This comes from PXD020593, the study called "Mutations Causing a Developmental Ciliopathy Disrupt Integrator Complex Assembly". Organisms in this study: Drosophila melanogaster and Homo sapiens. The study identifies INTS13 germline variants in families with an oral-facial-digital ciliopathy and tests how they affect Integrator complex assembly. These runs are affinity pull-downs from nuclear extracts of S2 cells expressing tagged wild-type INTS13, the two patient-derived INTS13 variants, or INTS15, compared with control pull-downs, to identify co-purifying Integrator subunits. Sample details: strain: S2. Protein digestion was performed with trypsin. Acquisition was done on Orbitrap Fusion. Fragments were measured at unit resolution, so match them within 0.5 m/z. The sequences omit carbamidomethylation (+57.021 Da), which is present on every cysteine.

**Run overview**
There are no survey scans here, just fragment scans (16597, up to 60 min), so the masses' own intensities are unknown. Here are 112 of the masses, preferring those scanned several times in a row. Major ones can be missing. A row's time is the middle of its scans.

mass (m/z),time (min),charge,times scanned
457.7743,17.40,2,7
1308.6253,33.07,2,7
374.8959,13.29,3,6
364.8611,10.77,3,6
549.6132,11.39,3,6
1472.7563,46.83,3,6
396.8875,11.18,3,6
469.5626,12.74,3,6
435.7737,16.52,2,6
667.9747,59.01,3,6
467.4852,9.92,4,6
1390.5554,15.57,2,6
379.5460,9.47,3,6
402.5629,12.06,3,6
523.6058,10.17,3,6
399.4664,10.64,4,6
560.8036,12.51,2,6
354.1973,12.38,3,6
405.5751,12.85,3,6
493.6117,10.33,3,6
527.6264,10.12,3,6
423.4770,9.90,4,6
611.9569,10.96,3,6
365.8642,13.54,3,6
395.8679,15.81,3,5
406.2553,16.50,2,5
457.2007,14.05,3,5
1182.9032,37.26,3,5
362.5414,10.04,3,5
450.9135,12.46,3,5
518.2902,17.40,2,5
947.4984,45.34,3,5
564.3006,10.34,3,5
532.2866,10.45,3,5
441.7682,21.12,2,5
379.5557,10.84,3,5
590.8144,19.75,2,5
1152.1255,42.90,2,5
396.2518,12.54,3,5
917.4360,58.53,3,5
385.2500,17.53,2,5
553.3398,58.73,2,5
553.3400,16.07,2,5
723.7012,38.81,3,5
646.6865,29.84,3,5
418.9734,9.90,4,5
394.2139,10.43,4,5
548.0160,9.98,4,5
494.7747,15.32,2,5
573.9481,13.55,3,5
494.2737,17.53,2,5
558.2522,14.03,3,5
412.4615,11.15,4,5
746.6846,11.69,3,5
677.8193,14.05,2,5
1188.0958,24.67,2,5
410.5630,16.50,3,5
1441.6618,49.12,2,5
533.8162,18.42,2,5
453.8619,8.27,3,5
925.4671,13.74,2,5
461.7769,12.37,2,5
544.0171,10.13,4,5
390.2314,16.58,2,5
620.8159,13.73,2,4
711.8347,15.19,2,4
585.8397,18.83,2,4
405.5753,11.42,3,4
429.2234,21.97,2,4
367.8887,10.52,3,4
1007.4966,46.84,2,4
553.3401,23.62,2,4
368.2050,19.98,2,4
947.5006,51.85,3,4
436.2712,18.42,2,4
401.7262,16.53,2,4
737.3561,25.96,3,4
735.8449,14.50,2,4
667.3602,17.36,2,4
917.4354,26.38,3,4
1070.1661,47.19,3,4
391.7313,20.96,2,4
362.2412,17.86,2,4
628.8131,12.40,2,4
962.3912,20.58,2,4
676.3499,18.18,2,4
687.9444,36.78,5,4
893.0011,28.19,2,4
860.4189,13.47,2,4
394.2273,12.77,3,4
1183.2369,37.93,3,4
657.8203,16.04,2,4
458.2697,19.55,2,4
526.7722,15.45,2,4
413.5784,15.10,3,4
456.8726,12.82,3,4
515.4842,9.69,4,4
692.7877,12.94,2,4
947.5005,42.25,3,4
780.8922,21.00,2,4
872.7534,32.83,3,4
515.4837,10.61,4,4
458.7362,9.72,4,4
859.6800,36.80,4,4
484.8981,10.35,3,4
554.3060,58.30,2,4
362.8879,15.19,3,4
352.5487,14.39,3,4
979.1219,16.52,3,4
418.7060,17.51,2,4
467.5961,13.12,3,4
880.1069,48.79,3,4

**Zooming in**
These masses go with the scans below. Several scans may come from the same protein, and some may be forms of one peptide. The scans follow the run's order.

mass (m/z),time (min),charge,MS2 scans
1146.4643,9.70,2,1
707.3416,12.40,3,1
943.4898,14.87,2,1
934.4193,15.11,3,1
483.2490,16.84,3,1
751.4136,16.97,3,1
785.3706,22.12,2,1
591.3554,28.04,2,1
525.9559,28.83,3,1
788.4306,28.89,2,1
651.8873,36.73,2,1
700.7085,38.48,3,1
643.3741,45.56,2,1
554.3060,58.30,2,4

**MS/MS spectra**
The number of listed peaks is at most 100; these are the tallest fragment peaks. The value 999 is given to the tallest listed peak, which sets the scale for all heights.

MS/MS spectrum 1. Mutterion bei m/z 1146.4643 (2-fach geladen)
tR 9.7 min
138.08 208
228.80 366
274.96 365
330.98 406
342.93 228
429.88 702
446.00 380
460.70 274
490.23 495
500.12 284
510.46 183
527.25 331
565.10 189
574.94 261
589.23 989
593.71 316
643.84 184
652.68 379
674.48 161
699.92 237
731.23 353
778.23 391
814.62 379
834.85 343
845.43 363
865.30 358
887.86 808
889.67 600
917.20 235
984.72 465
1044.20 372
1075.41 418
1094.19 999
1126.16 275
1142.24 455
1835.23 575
Ranked matches: unknown

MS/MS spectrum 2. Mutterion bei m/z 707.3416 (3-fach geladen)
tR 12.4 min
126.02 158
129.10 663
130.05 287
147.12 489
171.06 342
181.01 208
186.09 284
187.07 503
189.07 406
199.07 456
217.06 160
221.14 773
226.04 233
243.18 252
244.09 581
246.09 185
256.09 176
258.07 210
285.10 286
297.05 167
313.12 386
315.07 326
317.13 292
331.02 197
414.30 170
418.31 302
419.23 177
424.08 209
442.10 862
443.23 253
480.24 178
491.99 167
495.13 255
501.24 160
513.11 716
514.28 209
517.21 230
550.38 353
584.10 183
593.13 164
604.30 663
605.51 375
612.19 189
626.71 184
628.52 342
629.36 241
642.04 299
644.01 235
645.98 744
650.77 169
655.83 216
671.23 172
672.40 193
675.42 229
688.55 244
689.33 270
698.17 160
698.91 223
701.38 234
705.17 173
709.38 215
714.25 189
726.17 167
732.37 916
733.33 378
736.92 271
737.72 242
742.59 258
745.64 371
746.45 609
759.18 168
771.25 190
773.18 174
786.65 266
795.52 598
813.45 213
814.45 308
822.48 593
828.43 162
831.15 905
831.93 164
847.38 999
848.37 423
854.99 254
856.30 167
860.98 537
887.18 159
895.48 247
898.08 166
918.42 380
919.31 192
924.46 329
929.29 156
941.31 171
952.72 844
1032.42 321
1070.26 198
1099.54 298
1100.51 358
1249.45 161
Ranked matches: {"ESGGEAVNKSENADGASVTAVK": 0.99}
Protein: Myb protein (Myb, P04197)
Peak identities: 847.38 (y9); 732.37 (y8); 831.15 (y17(2+)); 442.10 (b5-H2O); 952.72 (y20(2+)); 513.11 (b6-H2O); 129.10 (y1-H2O); 604.30 (y6); 795.52 (y16(2+)); 147.12 (y1); 848.37 (y9 M+1); 189.07 (a2); 918.42 (y10); 733.33 (y8 M+1); 745.64 (y15(2+)); 1032.42 (y11); 418.31 (y4); 317.13 (y3); 689.33 (y14(2+)); 443.23 (b5-H2O M+1); 895.48 (y18(2+)); 701.38 (p-H2O(3+)); 517.21 (y5 or y11(2+)); 675.42 (y7); 514.28 (b6-H2O M+1); 331.02 (b4); 919.31 (y10 M+1); 612.19 (b7-H2O); 246.09 (y2); 480.24 (b10(2+)); 217.06 (b2)

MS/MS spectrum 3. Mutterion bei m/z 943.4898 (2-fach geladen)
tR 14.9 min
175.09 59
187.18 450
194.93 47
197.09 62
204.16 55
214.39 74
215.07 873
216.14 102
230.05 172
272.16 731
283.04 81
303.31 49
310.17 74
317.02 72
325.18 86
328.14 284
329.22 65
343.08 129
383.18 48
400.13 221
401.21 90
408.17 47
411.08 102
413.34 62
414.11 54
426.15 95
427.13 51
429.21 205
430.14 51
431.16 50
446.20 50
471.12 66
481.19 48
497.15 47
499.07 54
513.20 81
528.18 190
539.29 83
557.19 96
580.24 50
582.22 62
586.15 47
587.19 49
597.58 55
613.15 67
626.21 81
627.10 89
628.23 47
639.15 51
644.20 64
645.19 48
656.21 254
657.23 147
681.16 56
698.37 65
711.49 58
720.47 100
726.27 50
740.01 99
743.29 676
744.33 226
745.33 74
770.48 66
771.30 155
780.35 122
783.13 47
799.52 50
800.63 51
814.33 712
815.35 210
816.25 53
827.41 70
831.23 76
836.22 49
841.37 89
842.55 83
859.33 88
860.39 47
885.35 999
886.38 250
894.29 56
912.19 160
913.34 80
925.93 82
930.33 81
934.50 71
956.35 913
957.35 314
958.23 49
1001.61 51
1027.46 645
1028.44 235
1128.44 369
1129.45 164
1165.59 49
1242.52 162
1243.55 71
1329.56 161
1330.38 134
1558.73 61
Ranked matches: {"TIITQSNTAAAASQQQPR": 0.99}
Protein: Negative elongation factor A (Nelf-A, Q86NP2)
Peak identities: 885.35 (y8); 956.35 (y9); 215.07 (b2); 272.16 (y2); 814.33 (y7); 743.29 (y6); 1027.46 (y10); 187.18 (a2); 1128.44 (y11); 957.35 (y9 M+1); 328.14 (b3); 656.21 (y5); 886.38 (y8 M+1); 1028.44 (y10 M+1); 744.33 (y6 M+1); 400.13 (y3); 815.35 (y7 M+1); 429.21 (b4); 528.18 (y4); 1129.45 (y11 M+1); 1242.52 (y12); 1329.56 (y13); 1330.38 (y13 M+1); 411.08 (b4-H2O); 720.47 (y14-H2O(2+)); 557.19 (b5); 841.37 (b8-H2O); 859.33 (b8); 539.29 (b5-H2O); 930.33 (b9); 626.21 (b6-H2O); 310.17 (b3-H2O); 934.50 (p-H2O(2+)); 1243.55 (y12 M+1); 644.20 (b6); 197.09 (b2-H2O); 1558.73 (y15); 175.09 (y1); 639.15 (y5-NH3); 430.14 (b4 M+1); 726.27 (y6-NH3); 383.18 (y3-NH3); 860.39 (b8 M+1)

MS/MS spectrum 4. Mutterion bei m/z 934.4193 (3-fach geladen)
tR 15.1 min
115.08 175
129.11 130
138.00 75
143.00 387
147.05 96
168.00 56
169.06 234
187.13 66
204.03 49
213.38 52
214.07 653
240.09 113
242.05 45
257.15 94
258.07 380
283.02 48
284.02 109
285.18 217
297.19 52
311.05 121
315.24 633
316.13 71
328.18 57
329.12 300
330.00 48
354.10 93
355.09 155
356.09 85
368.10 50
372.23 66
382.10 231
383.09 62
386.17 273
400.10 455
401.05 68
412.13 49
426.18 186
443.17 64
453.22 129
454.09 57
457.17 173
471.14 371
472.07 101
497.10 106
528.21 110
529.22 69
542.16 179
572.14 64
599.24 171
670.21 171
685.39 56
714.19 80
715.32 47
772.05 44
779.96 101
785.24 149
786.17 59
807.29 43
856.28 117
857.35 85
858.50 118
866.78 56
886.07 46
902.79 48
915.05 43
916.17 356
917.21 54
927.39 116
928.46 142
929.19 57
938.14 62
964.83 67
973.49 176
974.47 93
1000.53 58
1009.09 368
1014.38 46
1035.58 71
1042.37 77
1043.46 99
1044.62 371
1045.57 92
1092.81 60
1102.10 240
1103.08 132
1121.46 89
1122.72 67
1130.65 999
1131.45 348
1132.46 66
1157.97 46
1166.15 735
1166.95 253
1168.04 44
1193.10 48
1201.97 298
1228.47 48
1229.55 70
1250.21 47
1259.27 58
Ranked matches: {"AAAADAAGDAADNGTSKDGEDAADAAAAAPAK": 0.99}
Protein: Bacchus (Bacc, Q9VQF7)
Peak identities: 1130.65 (y25(2+)); 1166.15 (y26(2+)); 214.07 (b3); 315.24 (y3); 400.10 (b5); 143.00 (b2); 1044.62 (y23(2+)); 471.14 (b6); 1009.09 (y22(2+) or b23(2+)); 916.17 (y20(2+)); 1201.97 (y27(2+)); 386.17 (y4); 1102.10 (y24(2+) or b25(2+)); 382.10 (b5-H2O); 285.18 (b4); 542.16 (b7); 973.49 (y21(2+) or b22(2+)); 115.08 (a2); 457.17 (y5); 670.21 (y8); 599.24 (y7 or b8); 785.24 (b10); 928.46 (p-H2O(3+)); 129.11 (y1-H2O); 453.22 (b6-H2O); 856.28 (b11 or y10); 927.39 (y11); 528.21 (y6); 472.07 (b6 M+1); 779.96 (y17(2+)); 147.05 (y1); 1121.46 (y25-H2O(2+)); 714.19 (b9); 1042.37 (y12); 401.05 (b5 M+1); 443.17 (a6); 383.09 (b5-H2O M+1); 786.17 (b10 M+1); 297.19 (y3-H2O); 1228.47 (y14); 715.32 (b9 M+1)

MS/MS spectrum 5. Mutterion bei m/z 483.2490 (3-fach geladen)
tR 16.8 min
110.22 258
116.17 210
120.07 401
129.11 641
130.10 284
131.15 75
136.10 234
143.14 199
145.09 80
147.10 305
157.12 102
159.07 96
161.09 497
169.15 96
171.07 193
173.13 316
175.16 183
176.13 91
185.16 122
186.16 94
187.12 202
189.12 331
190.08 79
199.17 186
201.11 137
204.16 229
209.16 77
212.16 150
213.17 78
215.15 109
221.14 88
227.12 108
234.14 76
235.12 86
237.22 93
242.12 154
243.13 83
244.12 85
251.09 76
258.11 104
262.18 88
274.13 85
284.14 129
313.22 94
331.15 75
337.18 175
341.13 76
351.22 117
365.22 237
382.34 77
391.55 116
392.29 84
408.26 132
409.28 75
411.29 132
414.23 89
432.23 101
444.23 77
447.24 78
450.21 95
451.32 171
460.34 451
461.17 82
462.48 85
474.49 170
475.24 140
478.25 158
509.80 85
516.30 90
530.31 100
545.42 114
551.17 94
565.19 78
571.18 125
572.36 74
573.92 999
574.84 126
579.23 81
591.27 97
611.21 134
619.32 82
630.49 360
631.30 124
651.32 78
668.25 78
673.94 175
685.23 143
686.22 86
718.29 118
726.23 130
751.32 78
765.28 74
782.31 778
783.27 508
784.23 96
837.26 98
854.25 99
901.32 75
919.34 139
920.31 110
Ranked matches: {"TSIGAVHPNYGFGK": 0.99}
Protein: Myb protein (Myb, P04197)
Peak identities: 573.92 (y11(2+)); 782.31 (y7); 129.11 (y1-H2O); 783.27 (y7 M+1); 161.09 (a2); 460.34 (y8(2+)); 120.07 (imm F); 630.49 (y12(2+)); 189.12 (b2); 147.10 (y1); 110.22 (imm H); 136.10 (imm Y); 204.16 (y2); 673.94 (y13(2+)); 685.23 (y6); 919.34 (y8); 408.26 (y4); 284.14 (b3-H2O); 571.18 (y5); 351.22 (y3); 545.42 (y10(2+)); 509.80 (y9(2+)); 274.13 (a3); 668.25 (y6-NH3); 651.32 (b13(2+)); 382.34 (b8(2+)); 341.13 (b4-H2O); 765.28 (y7-NH3)

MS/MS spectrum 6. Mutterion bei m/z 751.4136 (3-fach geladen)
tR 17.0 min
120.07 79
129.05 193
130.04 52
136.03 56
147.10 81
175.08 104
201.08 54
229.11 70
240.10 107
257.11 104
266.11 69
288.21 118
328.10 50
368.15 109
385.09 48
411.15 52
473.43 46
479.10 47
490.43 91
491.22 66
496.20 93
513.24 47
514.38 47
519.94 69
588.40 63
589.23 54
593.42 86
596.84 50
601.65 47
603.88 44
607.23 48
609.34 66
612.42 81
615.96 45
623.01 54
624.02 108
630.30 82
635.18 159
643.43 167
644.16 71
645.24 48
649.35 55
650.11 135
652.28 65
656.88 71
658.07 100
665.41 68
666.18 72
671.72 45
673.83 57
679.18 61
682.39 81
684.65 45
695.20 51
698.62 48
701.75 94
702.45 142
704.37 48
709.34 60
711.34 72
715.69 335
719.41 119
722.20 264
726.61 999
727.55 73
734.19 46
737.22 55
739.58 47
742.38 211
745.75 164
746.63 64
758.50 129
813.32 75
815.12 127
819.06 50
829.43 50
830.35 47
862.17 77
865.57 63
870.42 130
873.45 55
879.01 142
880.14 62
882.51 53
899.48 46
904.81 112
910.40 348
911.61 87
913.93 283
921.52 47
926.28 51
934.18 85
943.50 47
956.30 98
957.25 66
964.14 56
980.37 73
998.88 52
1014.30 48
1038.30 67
Ranked matches: {"[-17.0265]-QQQQQILVQHKPAPTLQQR": 0.99}
Protein: Negative elongation factor A (Nelf-A, Q86NP2)
Peak identities: 910.40 (y8); 742.38 (y6); 643.43 (y11-H2O(2+)); 745.75 (p-H2O(3+)); 879.01 (y15(2+)); 758.50 (y13(2+)); 815.12 (y14(2+)); 719.41 (b6-H2O); 368.15 (b3); 240.10 (b2); 175.08 (y1); 701.75 (y12(2+)); 496.20 (b4); 934.18 (y16-H2O(2+)); 652.28 (y11(2+)); 588.40 (y10(2+)); 607.23 (b5-NH3)

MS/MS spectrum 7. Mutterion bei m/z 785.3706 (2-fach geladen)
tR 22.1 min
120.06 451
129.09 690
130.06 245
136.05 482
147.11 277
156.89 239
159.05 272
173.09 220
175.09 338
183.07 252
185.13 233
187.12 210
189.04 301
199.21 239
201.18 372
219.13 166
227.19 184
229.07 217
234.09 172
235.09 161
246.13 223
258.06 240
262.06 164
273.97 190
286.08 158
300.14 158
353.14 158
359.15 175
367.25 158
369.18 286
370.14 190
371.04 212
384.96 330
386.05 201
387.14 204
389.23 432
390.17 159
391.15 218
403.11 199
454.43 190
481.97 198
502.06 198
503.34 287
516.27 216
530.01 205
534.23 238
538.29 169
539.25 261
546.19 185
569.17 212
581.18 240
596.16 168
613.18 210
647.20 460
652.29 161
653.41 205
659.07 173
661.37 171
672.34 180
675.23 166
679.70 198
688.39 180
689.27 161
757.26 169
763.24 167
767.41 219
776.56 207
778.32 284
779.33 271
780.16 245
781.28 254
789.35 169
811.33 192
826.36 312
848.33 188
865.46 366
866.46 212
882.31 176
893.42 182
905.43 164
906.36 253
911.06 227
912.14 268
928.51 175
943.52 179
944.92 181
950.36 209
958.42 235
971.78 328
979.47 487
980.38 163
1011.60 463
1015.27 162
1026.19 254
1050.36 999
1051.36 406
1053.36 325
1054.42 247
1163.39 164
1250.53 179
Ranked matches: {"TSMSIANSMLNASSR": 0.99}
Protein: Myoblast city, isoform B (mbc, A0A0B4K7Q6)
Peak identities: 1050.36 (y10); 979.47 (y9); 647.20 (y6); 1051.36 (y10 M+1); 865.46 (y8); 175.09 (y1); 189.04 (b2); 778.32 (y7); 906.36 (b9-NH3); 534.23 (y5); 866.46 (y8 M+1); 776.56 (p-H2O(2+)); 403.11 (y4-NH3); 848.33 (y8-NH3); 1250.53 (y12); 905.43 (b9-H2O); 262.06 (y2); 980.38 (y9 M+1)

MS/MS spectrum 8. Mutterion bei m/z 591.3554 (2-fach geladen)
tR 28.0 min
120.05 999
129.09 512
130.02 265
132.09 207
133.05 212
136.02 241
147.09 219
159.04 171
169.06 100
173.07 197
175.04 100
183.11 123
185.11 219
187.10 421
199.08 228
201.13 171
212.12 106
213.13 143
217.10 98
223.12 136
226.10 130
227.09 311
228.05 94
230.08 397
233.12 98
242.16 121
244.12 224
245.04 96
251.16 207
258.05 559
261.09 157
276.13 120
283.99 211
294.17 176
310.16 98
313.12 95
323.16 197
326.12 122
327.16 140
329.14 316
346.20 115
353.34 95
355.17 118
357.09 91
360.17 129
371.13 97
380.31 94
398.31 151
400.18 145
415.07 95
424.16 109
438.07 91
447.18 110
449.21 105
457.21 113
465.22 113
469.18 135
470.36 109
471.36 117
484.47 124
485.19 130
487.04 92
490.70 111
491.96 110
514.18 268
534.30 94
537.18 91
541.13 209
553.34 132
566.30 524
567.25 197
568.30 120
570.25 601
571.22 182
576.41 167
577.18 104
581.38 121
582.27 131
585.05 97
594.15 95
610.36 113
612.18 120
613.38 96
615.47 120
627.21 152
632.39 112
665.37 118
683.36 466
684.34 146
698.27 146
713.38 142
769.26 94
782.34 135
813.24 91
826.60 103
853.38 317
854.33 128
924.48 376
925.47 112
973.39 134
Ranked matches: {"AWAAVLPLVNK": 0.99}
Protein: GH09096p (cyri, Q7K1H0)
Peak identities: 570.25 (y5); 258.05 (b2); 129.09 (y1-H2O); 683.36 (y6); 230.08 (a2); 924.48 (y9); 853.38 (y8); 329.14 (b3); 147.09 (y1); 571.22 (y5 M+1); 159.04 (imm W); 261.09 (y2); 684.34 (y6 M+1); 400.18 (b4); 582.27 (p-H2O(2+)); 360.17 (y3); 854.33 (y8 M+1); 612.18 (b6); 925.47 (y9 M+1)

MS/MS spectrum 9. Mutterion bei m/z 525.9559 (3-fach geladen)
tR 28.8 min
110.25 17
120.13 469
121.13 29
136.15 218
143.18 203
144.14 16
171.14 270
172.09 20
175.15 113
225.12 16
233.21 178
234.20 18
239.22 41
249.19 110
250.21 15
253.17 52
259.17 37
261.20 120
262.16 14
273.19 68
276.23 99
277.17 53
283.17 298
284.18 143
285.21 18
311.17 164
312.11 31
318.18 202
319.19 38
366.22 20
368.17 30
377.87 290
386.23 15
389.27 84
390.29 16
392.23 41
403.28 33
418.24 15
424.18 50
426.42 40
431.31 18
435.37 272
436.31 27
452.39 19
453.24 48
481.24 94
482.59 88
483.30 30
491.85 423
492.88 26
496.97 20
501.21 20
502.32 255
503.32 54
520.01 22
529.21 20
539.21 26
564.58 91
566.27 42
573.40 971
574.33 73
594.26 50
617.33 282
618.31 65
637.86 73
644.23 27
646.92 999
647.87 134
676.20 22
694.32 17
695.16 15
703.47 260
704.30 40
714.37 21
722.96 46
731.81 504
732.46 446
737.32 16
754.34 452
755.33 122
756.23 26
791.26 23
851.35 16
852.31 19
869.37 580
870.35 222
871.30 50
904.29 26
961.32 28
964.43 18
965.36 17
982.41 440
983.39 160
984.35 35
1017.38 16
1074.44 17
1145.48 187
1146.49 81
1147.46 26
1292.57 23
Ranked matches: {"LGLFYLDHDLITR": 0.99}
Protein: 26S proteasome non-ATPase regulatory subunit 6 (Rpn7, Q9V3G7)
Peak identities: 646.92 (y10(2+)); 573.40 (y9(2+)); 869.37 (y7); 731.81 (y12(2+)); 120.13 (imm F); 754.34 (y6); 982.41 (y8); 491.85 (y8(2+)); 377.87 (y6(2+)); 617.33 (y5); 435.37 (y7(2+)); 171.14 (b2); 703.47 (y11(2+)); 502.32 (y4); 870.35 (y7 M+1); 136.15 (imm Y); 1145.48 (y9); 983.39 (y8 M+1); 755.33 (y6 M+1); 175.15 (y1); 276.23 (y2); 389.27 (y3); 1146.49 (y9 M+1); 637.86 (y10-H2O(2+)); 618.31 (y5 M+1); 503.32 (y4 M+1); 722.96 (y12-H2O(2+)); 566.27 (a5); 259.17 (y2-NH3); 1292.57 (y10); 1074.44 (b9); 390.29 (y3 M+1)

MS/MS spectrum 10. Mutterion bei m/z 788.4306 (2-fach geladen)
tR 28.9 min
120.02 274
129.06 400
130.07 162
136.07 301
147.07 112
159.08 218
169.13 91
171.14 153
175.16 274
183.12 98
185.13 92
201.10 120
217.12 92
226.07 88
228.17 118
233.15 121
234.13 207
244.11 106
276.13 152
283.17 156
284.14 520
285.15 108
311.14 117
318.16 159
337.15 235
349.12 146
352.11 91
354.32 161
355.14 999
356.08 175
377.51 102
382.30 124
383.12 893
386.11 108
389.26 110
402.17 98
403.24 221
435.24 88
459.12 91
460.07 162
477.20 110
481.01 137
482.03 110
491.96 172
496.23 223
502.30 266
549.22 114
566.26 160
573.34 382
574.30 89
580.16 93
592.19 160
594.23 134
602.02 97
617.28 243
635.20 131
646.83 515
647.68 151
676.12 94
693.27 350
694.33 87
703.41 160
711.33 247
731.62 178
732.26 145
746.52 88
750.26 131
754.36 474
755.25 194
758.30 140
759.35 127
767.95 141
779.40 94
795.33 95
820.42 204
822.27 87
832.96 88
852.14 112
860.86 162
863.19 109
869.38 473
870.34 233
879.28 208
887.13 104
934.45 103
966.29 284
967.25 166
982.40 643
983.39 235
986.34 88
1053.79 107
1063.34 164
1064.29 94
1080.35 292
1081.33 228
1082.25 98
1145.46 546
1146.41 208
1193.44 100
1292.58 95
Same neutral mass as scan 9, at another charge and at about the same time. Shared peaks include that scan's y7, y7(2+), y8, y9, y9(2+), y10, y10(2+) and y11(2+).
Ranked matches: {"LGLFYLDHDLITR": 0.99}
Protein: 26S proteasome non-ATPase regulatory subunit 6 (Rpn7, Q9V3G7)
Peak identities: 982.40 (y8); 1145.46 (y9); 284.14 (b3); 646.83 (y10(2+)); 754.36 (y6); 869.38 (y7); 573.34 (y9(2+)); 136.07 (imm Y); 120.02 (imm F); 175.16 (y1); 502.30 (y4); 617.28 (y5); 983.39 (y8 M+1); 870.34 (y7 M+1); 403.24 (a4); 1146.41 (y9 M+1); 755.25 (y6 M+1); 566.26 (a5); 703.41 (y11(2+)); 171.14 (b2); 276.13 (y2); 594.23 (b5); 389.26 (y3); 1292.58 (y10); 779.40 (p-H2O(2+)); 435.24 (y7(2+))

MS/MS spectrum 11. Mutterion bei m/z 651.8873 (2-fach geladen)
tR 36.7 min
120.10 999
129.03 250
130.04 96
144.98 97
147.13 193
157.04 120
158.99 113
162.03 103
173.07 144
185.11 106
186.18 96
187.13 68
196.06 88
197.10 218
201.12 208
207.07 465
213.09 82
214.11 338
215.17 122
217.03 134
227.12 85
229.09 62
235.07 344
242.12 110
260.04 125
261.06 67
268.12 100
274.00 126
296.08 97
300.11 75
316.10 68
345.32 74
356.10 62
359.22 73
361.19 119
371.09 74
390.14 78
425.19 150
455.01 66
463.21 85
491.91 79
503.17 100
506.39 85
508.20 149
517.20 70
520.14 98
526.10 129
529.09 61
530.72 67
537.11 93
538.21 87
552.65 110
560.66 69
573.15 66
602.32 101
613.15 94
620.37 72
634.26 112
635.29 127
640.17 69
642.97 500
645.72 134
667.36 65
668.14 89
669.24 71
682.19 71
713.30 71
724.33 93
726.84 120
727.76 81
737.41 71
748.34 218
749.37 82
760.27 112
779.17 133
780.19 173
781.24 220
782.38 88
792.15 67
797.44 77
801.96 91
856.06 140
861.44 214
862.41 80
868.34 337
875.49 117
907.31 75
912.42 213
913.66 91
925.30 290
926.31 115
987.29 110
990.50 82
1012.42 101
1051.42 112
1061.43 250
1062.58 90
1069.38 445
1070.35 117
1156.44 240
Ranked matches: {"QLAEILEFVLK": 0.99}
Protein: GH09096p (cyri, Q7K1H0)
Peak identities: 120.10 (imm F); 642.97 (p-H2O(2+)); 214.11 (a2); 1061.43 (y9); 129.03 (y1-H2O); 1156.44 (b10); 748.34 (y6); 861.44 (y7); 147.13 (y1); 425.19 (b4-NH3); 635.29 (y5); 260.04 (y2); 242.12 (b2 or y2-H2O); 296.08 (b3-NH3); 537.11 (b5-H2O); 1062.58 (y9 M+1); 668.14 (b6); 506.39 (y4); 749.37 (y6 M+1); 990.50 (y8); 862.41 (y7 M+1); 797.44 (b7); 359.22 (y3)

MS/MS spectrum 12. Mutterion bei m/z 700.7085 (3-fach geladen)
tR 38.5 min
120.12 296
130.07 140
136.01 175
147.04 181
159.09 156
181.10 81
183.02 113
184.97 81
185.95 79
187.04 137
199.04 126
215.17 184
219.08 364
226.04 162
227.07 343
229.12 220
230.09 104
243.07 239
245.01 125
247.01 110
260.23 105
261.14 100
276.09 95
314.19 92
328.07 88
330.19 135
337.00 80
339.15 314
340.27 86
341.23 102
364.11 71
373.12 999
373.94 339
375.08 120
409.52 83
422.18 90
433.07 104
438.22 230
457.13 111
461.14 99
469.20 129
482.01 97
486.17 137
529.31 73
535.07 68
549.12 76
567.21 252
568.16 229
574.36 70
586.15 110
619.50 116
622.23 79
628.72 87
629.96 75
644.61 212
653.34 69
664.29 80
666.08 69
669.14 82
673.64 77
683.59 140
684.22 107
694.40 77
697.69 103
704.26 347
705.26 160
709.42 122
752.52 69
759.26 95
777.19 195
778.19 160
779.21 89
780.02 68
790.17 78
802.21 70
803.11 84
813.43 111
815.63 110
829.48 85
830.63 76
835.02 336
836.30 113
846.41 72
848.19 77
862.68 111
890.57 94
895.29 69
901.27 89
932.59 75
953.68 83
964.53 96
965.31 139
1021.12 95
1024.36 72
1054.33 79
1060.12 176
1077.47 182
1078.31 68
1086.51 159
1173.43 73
Ranked matches: {"FVPQLVEPILEMSMIPEK": 0.99}
Protein: Myoblast city, isoform B (mbc, A0A0B4K7Q6)
Peak identities: 373.12 (y3); 219.08 (a2); 704.26 (y6); 373.94 (y3 M+1); 644.61 (y11(2+)); 1077.47 (y9); 147.04 (y1); 705.26 (y6 M+1); 187.04 (y3(2+)); 486.17 (y4); 469.20 (y4-NH3); 813.43 (b7); 247.01 (b2); 276.09 (y2); 1078.31 (y9 M+1)

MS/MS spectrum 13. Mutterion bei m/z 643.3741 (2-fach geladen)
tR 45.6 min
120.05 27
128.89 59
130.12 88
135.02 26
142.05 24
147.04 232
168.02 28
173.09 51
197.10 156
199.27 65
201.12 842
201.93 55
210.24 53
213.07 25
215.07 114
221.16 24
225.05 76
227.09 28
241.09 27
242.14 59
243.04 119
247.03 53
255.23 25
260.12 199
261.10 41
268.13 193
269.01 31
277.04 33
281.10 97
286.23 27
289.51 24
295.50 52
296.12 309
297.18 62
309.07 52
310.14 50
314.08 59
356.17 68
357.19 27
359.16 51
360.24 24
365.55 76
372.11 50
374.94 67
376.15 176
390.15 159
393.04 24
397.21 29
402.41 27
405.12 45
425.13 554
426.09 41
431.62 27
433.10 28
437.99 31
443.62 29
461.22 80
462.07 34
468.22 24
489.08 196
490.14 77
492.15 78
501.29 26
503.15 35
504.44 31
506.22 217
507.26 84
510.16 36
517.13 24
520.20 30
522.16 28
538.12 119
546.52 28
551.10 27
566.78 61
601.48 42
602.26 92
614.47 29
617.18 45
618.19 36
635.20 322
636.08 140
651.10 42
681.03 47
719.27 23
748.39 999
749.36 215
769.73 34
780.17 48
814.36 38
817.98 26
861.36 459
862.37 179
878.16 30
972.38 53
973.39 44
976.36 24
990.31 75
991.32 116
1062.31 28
Relative to scan 11, the neutral mass is about 17.03 Da lighter. Shared peaks include scan 11's y1, y2, y3, y4, y5, y6 and y7.
Ranked matches: {"[-17.0265]-QLAEILEFVLK": 0.99}
Protein: GH09096p (cyri, Q7K1H0)
Peak identities: 748.39 (y6); 425.13 (b4); 861.36 (y7); 635.20 (y5); 296.12 (b3); 147.04 (y1); 506.22 (y4); 749.36 (y6 M+1); 260.12 (y2); 268.13 (a3); 862.37 (y7 M+1); 197.10 (a2); 636.08 (y5 M+1); 538.12 (b5); 243.04 (y2-NH3); 130.12 (y1-NH3); 507.26 (y4 M+1); 225.05 (b2); 242.14 (y2-H2O); 359.16 (y3); 426.09 (b4 M+1); 520.20 (b5-H2O); 397.21 (a4); 120.05 (imm F)

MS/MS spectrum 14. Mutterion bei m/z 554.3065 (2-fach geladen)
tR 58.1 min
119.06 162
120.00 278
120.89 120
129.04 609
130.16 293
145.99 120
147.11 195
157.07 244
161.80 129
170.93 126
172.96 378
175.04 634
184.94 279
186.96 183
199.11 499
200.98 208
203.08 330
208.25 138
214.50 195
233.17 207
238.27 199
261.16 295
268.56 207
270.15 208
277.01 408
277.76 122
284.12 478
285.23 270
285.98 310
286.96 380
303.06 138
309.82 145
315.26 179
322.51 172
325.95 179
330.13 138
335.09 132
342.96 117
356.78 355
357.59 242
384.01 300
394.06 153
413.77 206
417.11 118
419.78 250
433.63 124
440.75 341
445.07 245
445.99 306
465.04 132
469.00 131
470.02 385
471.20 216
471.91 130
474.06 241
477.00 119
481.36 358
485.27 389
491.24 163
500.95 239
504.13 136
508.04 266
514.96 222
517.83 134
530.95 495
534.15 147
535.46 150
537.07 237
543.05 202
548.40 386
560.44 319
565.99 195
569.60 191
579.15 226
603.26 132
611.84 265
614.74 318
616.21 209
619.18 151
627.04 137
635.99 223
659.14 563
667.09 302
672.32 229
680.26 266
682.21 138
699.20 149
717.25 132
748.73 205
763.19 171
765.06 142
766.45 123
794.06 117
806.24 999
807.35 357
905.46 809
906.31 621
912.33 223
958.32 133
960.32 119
Ranked matches: unassigned

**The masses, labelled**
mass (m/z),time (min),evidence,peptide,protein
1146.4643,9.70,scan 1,not assigned,-
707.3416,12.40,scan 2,ESGGEAVNKSENADGASVTAVK,Myb
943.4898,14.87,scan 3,TIITQSNTAAAASQQQPR,Nelf-A
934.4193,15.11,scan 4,AAAADAAGDAADNGTSKDGEDAADAAAAAPAK,Bacc
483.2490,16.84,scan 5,TSIGAVHPNYGFGK,Myb
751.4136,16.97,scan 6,[-17.0265]-QQQQQILVQHKPAPTLQQR,Nelf-A
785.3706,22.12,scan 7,TSMSIANSMLNASSR,mbc
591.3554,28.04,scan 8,AWAAVLPLVNK,cyri
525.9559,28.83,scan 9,LGLFYLDHDLITR,Rpn7
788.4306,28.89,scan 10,LGLFYLDHDLITR,Rpn7
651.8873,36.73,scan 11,QLAEILEFVLK,cyri
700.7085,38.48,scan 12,FVPQLVEPILEMSMIPEK,mbc
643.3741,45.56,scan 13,[-17.0265]-QLAEILEFVLK,cyri
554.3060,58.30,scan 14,not assigned,-

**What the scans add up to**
- Scans 2 and 5: 2 peptides of Myb protein (Myb, P04197). These scans cover residues 73-86 and 279-300 of its 657 residues.
- Scans 3 and 6: 2 peptides of Negative elongation factor A (Nelf-A, Q86NP2). These scans cover residues 1062-1098 of its 1251 residues.
- Scans 7 and 12: 2 peptides of Myoblast city, isoform B (mbc, A0A0B4K7Q6). These scans cover residues 308-322 and 1144-1161 of its 2008 residues.
- Scans 8, 11 and 13: 2 peptides of GH09096p (cyri, Q7K1H0). These scans cover residues 82-92 and 134-144 of its 324 residues.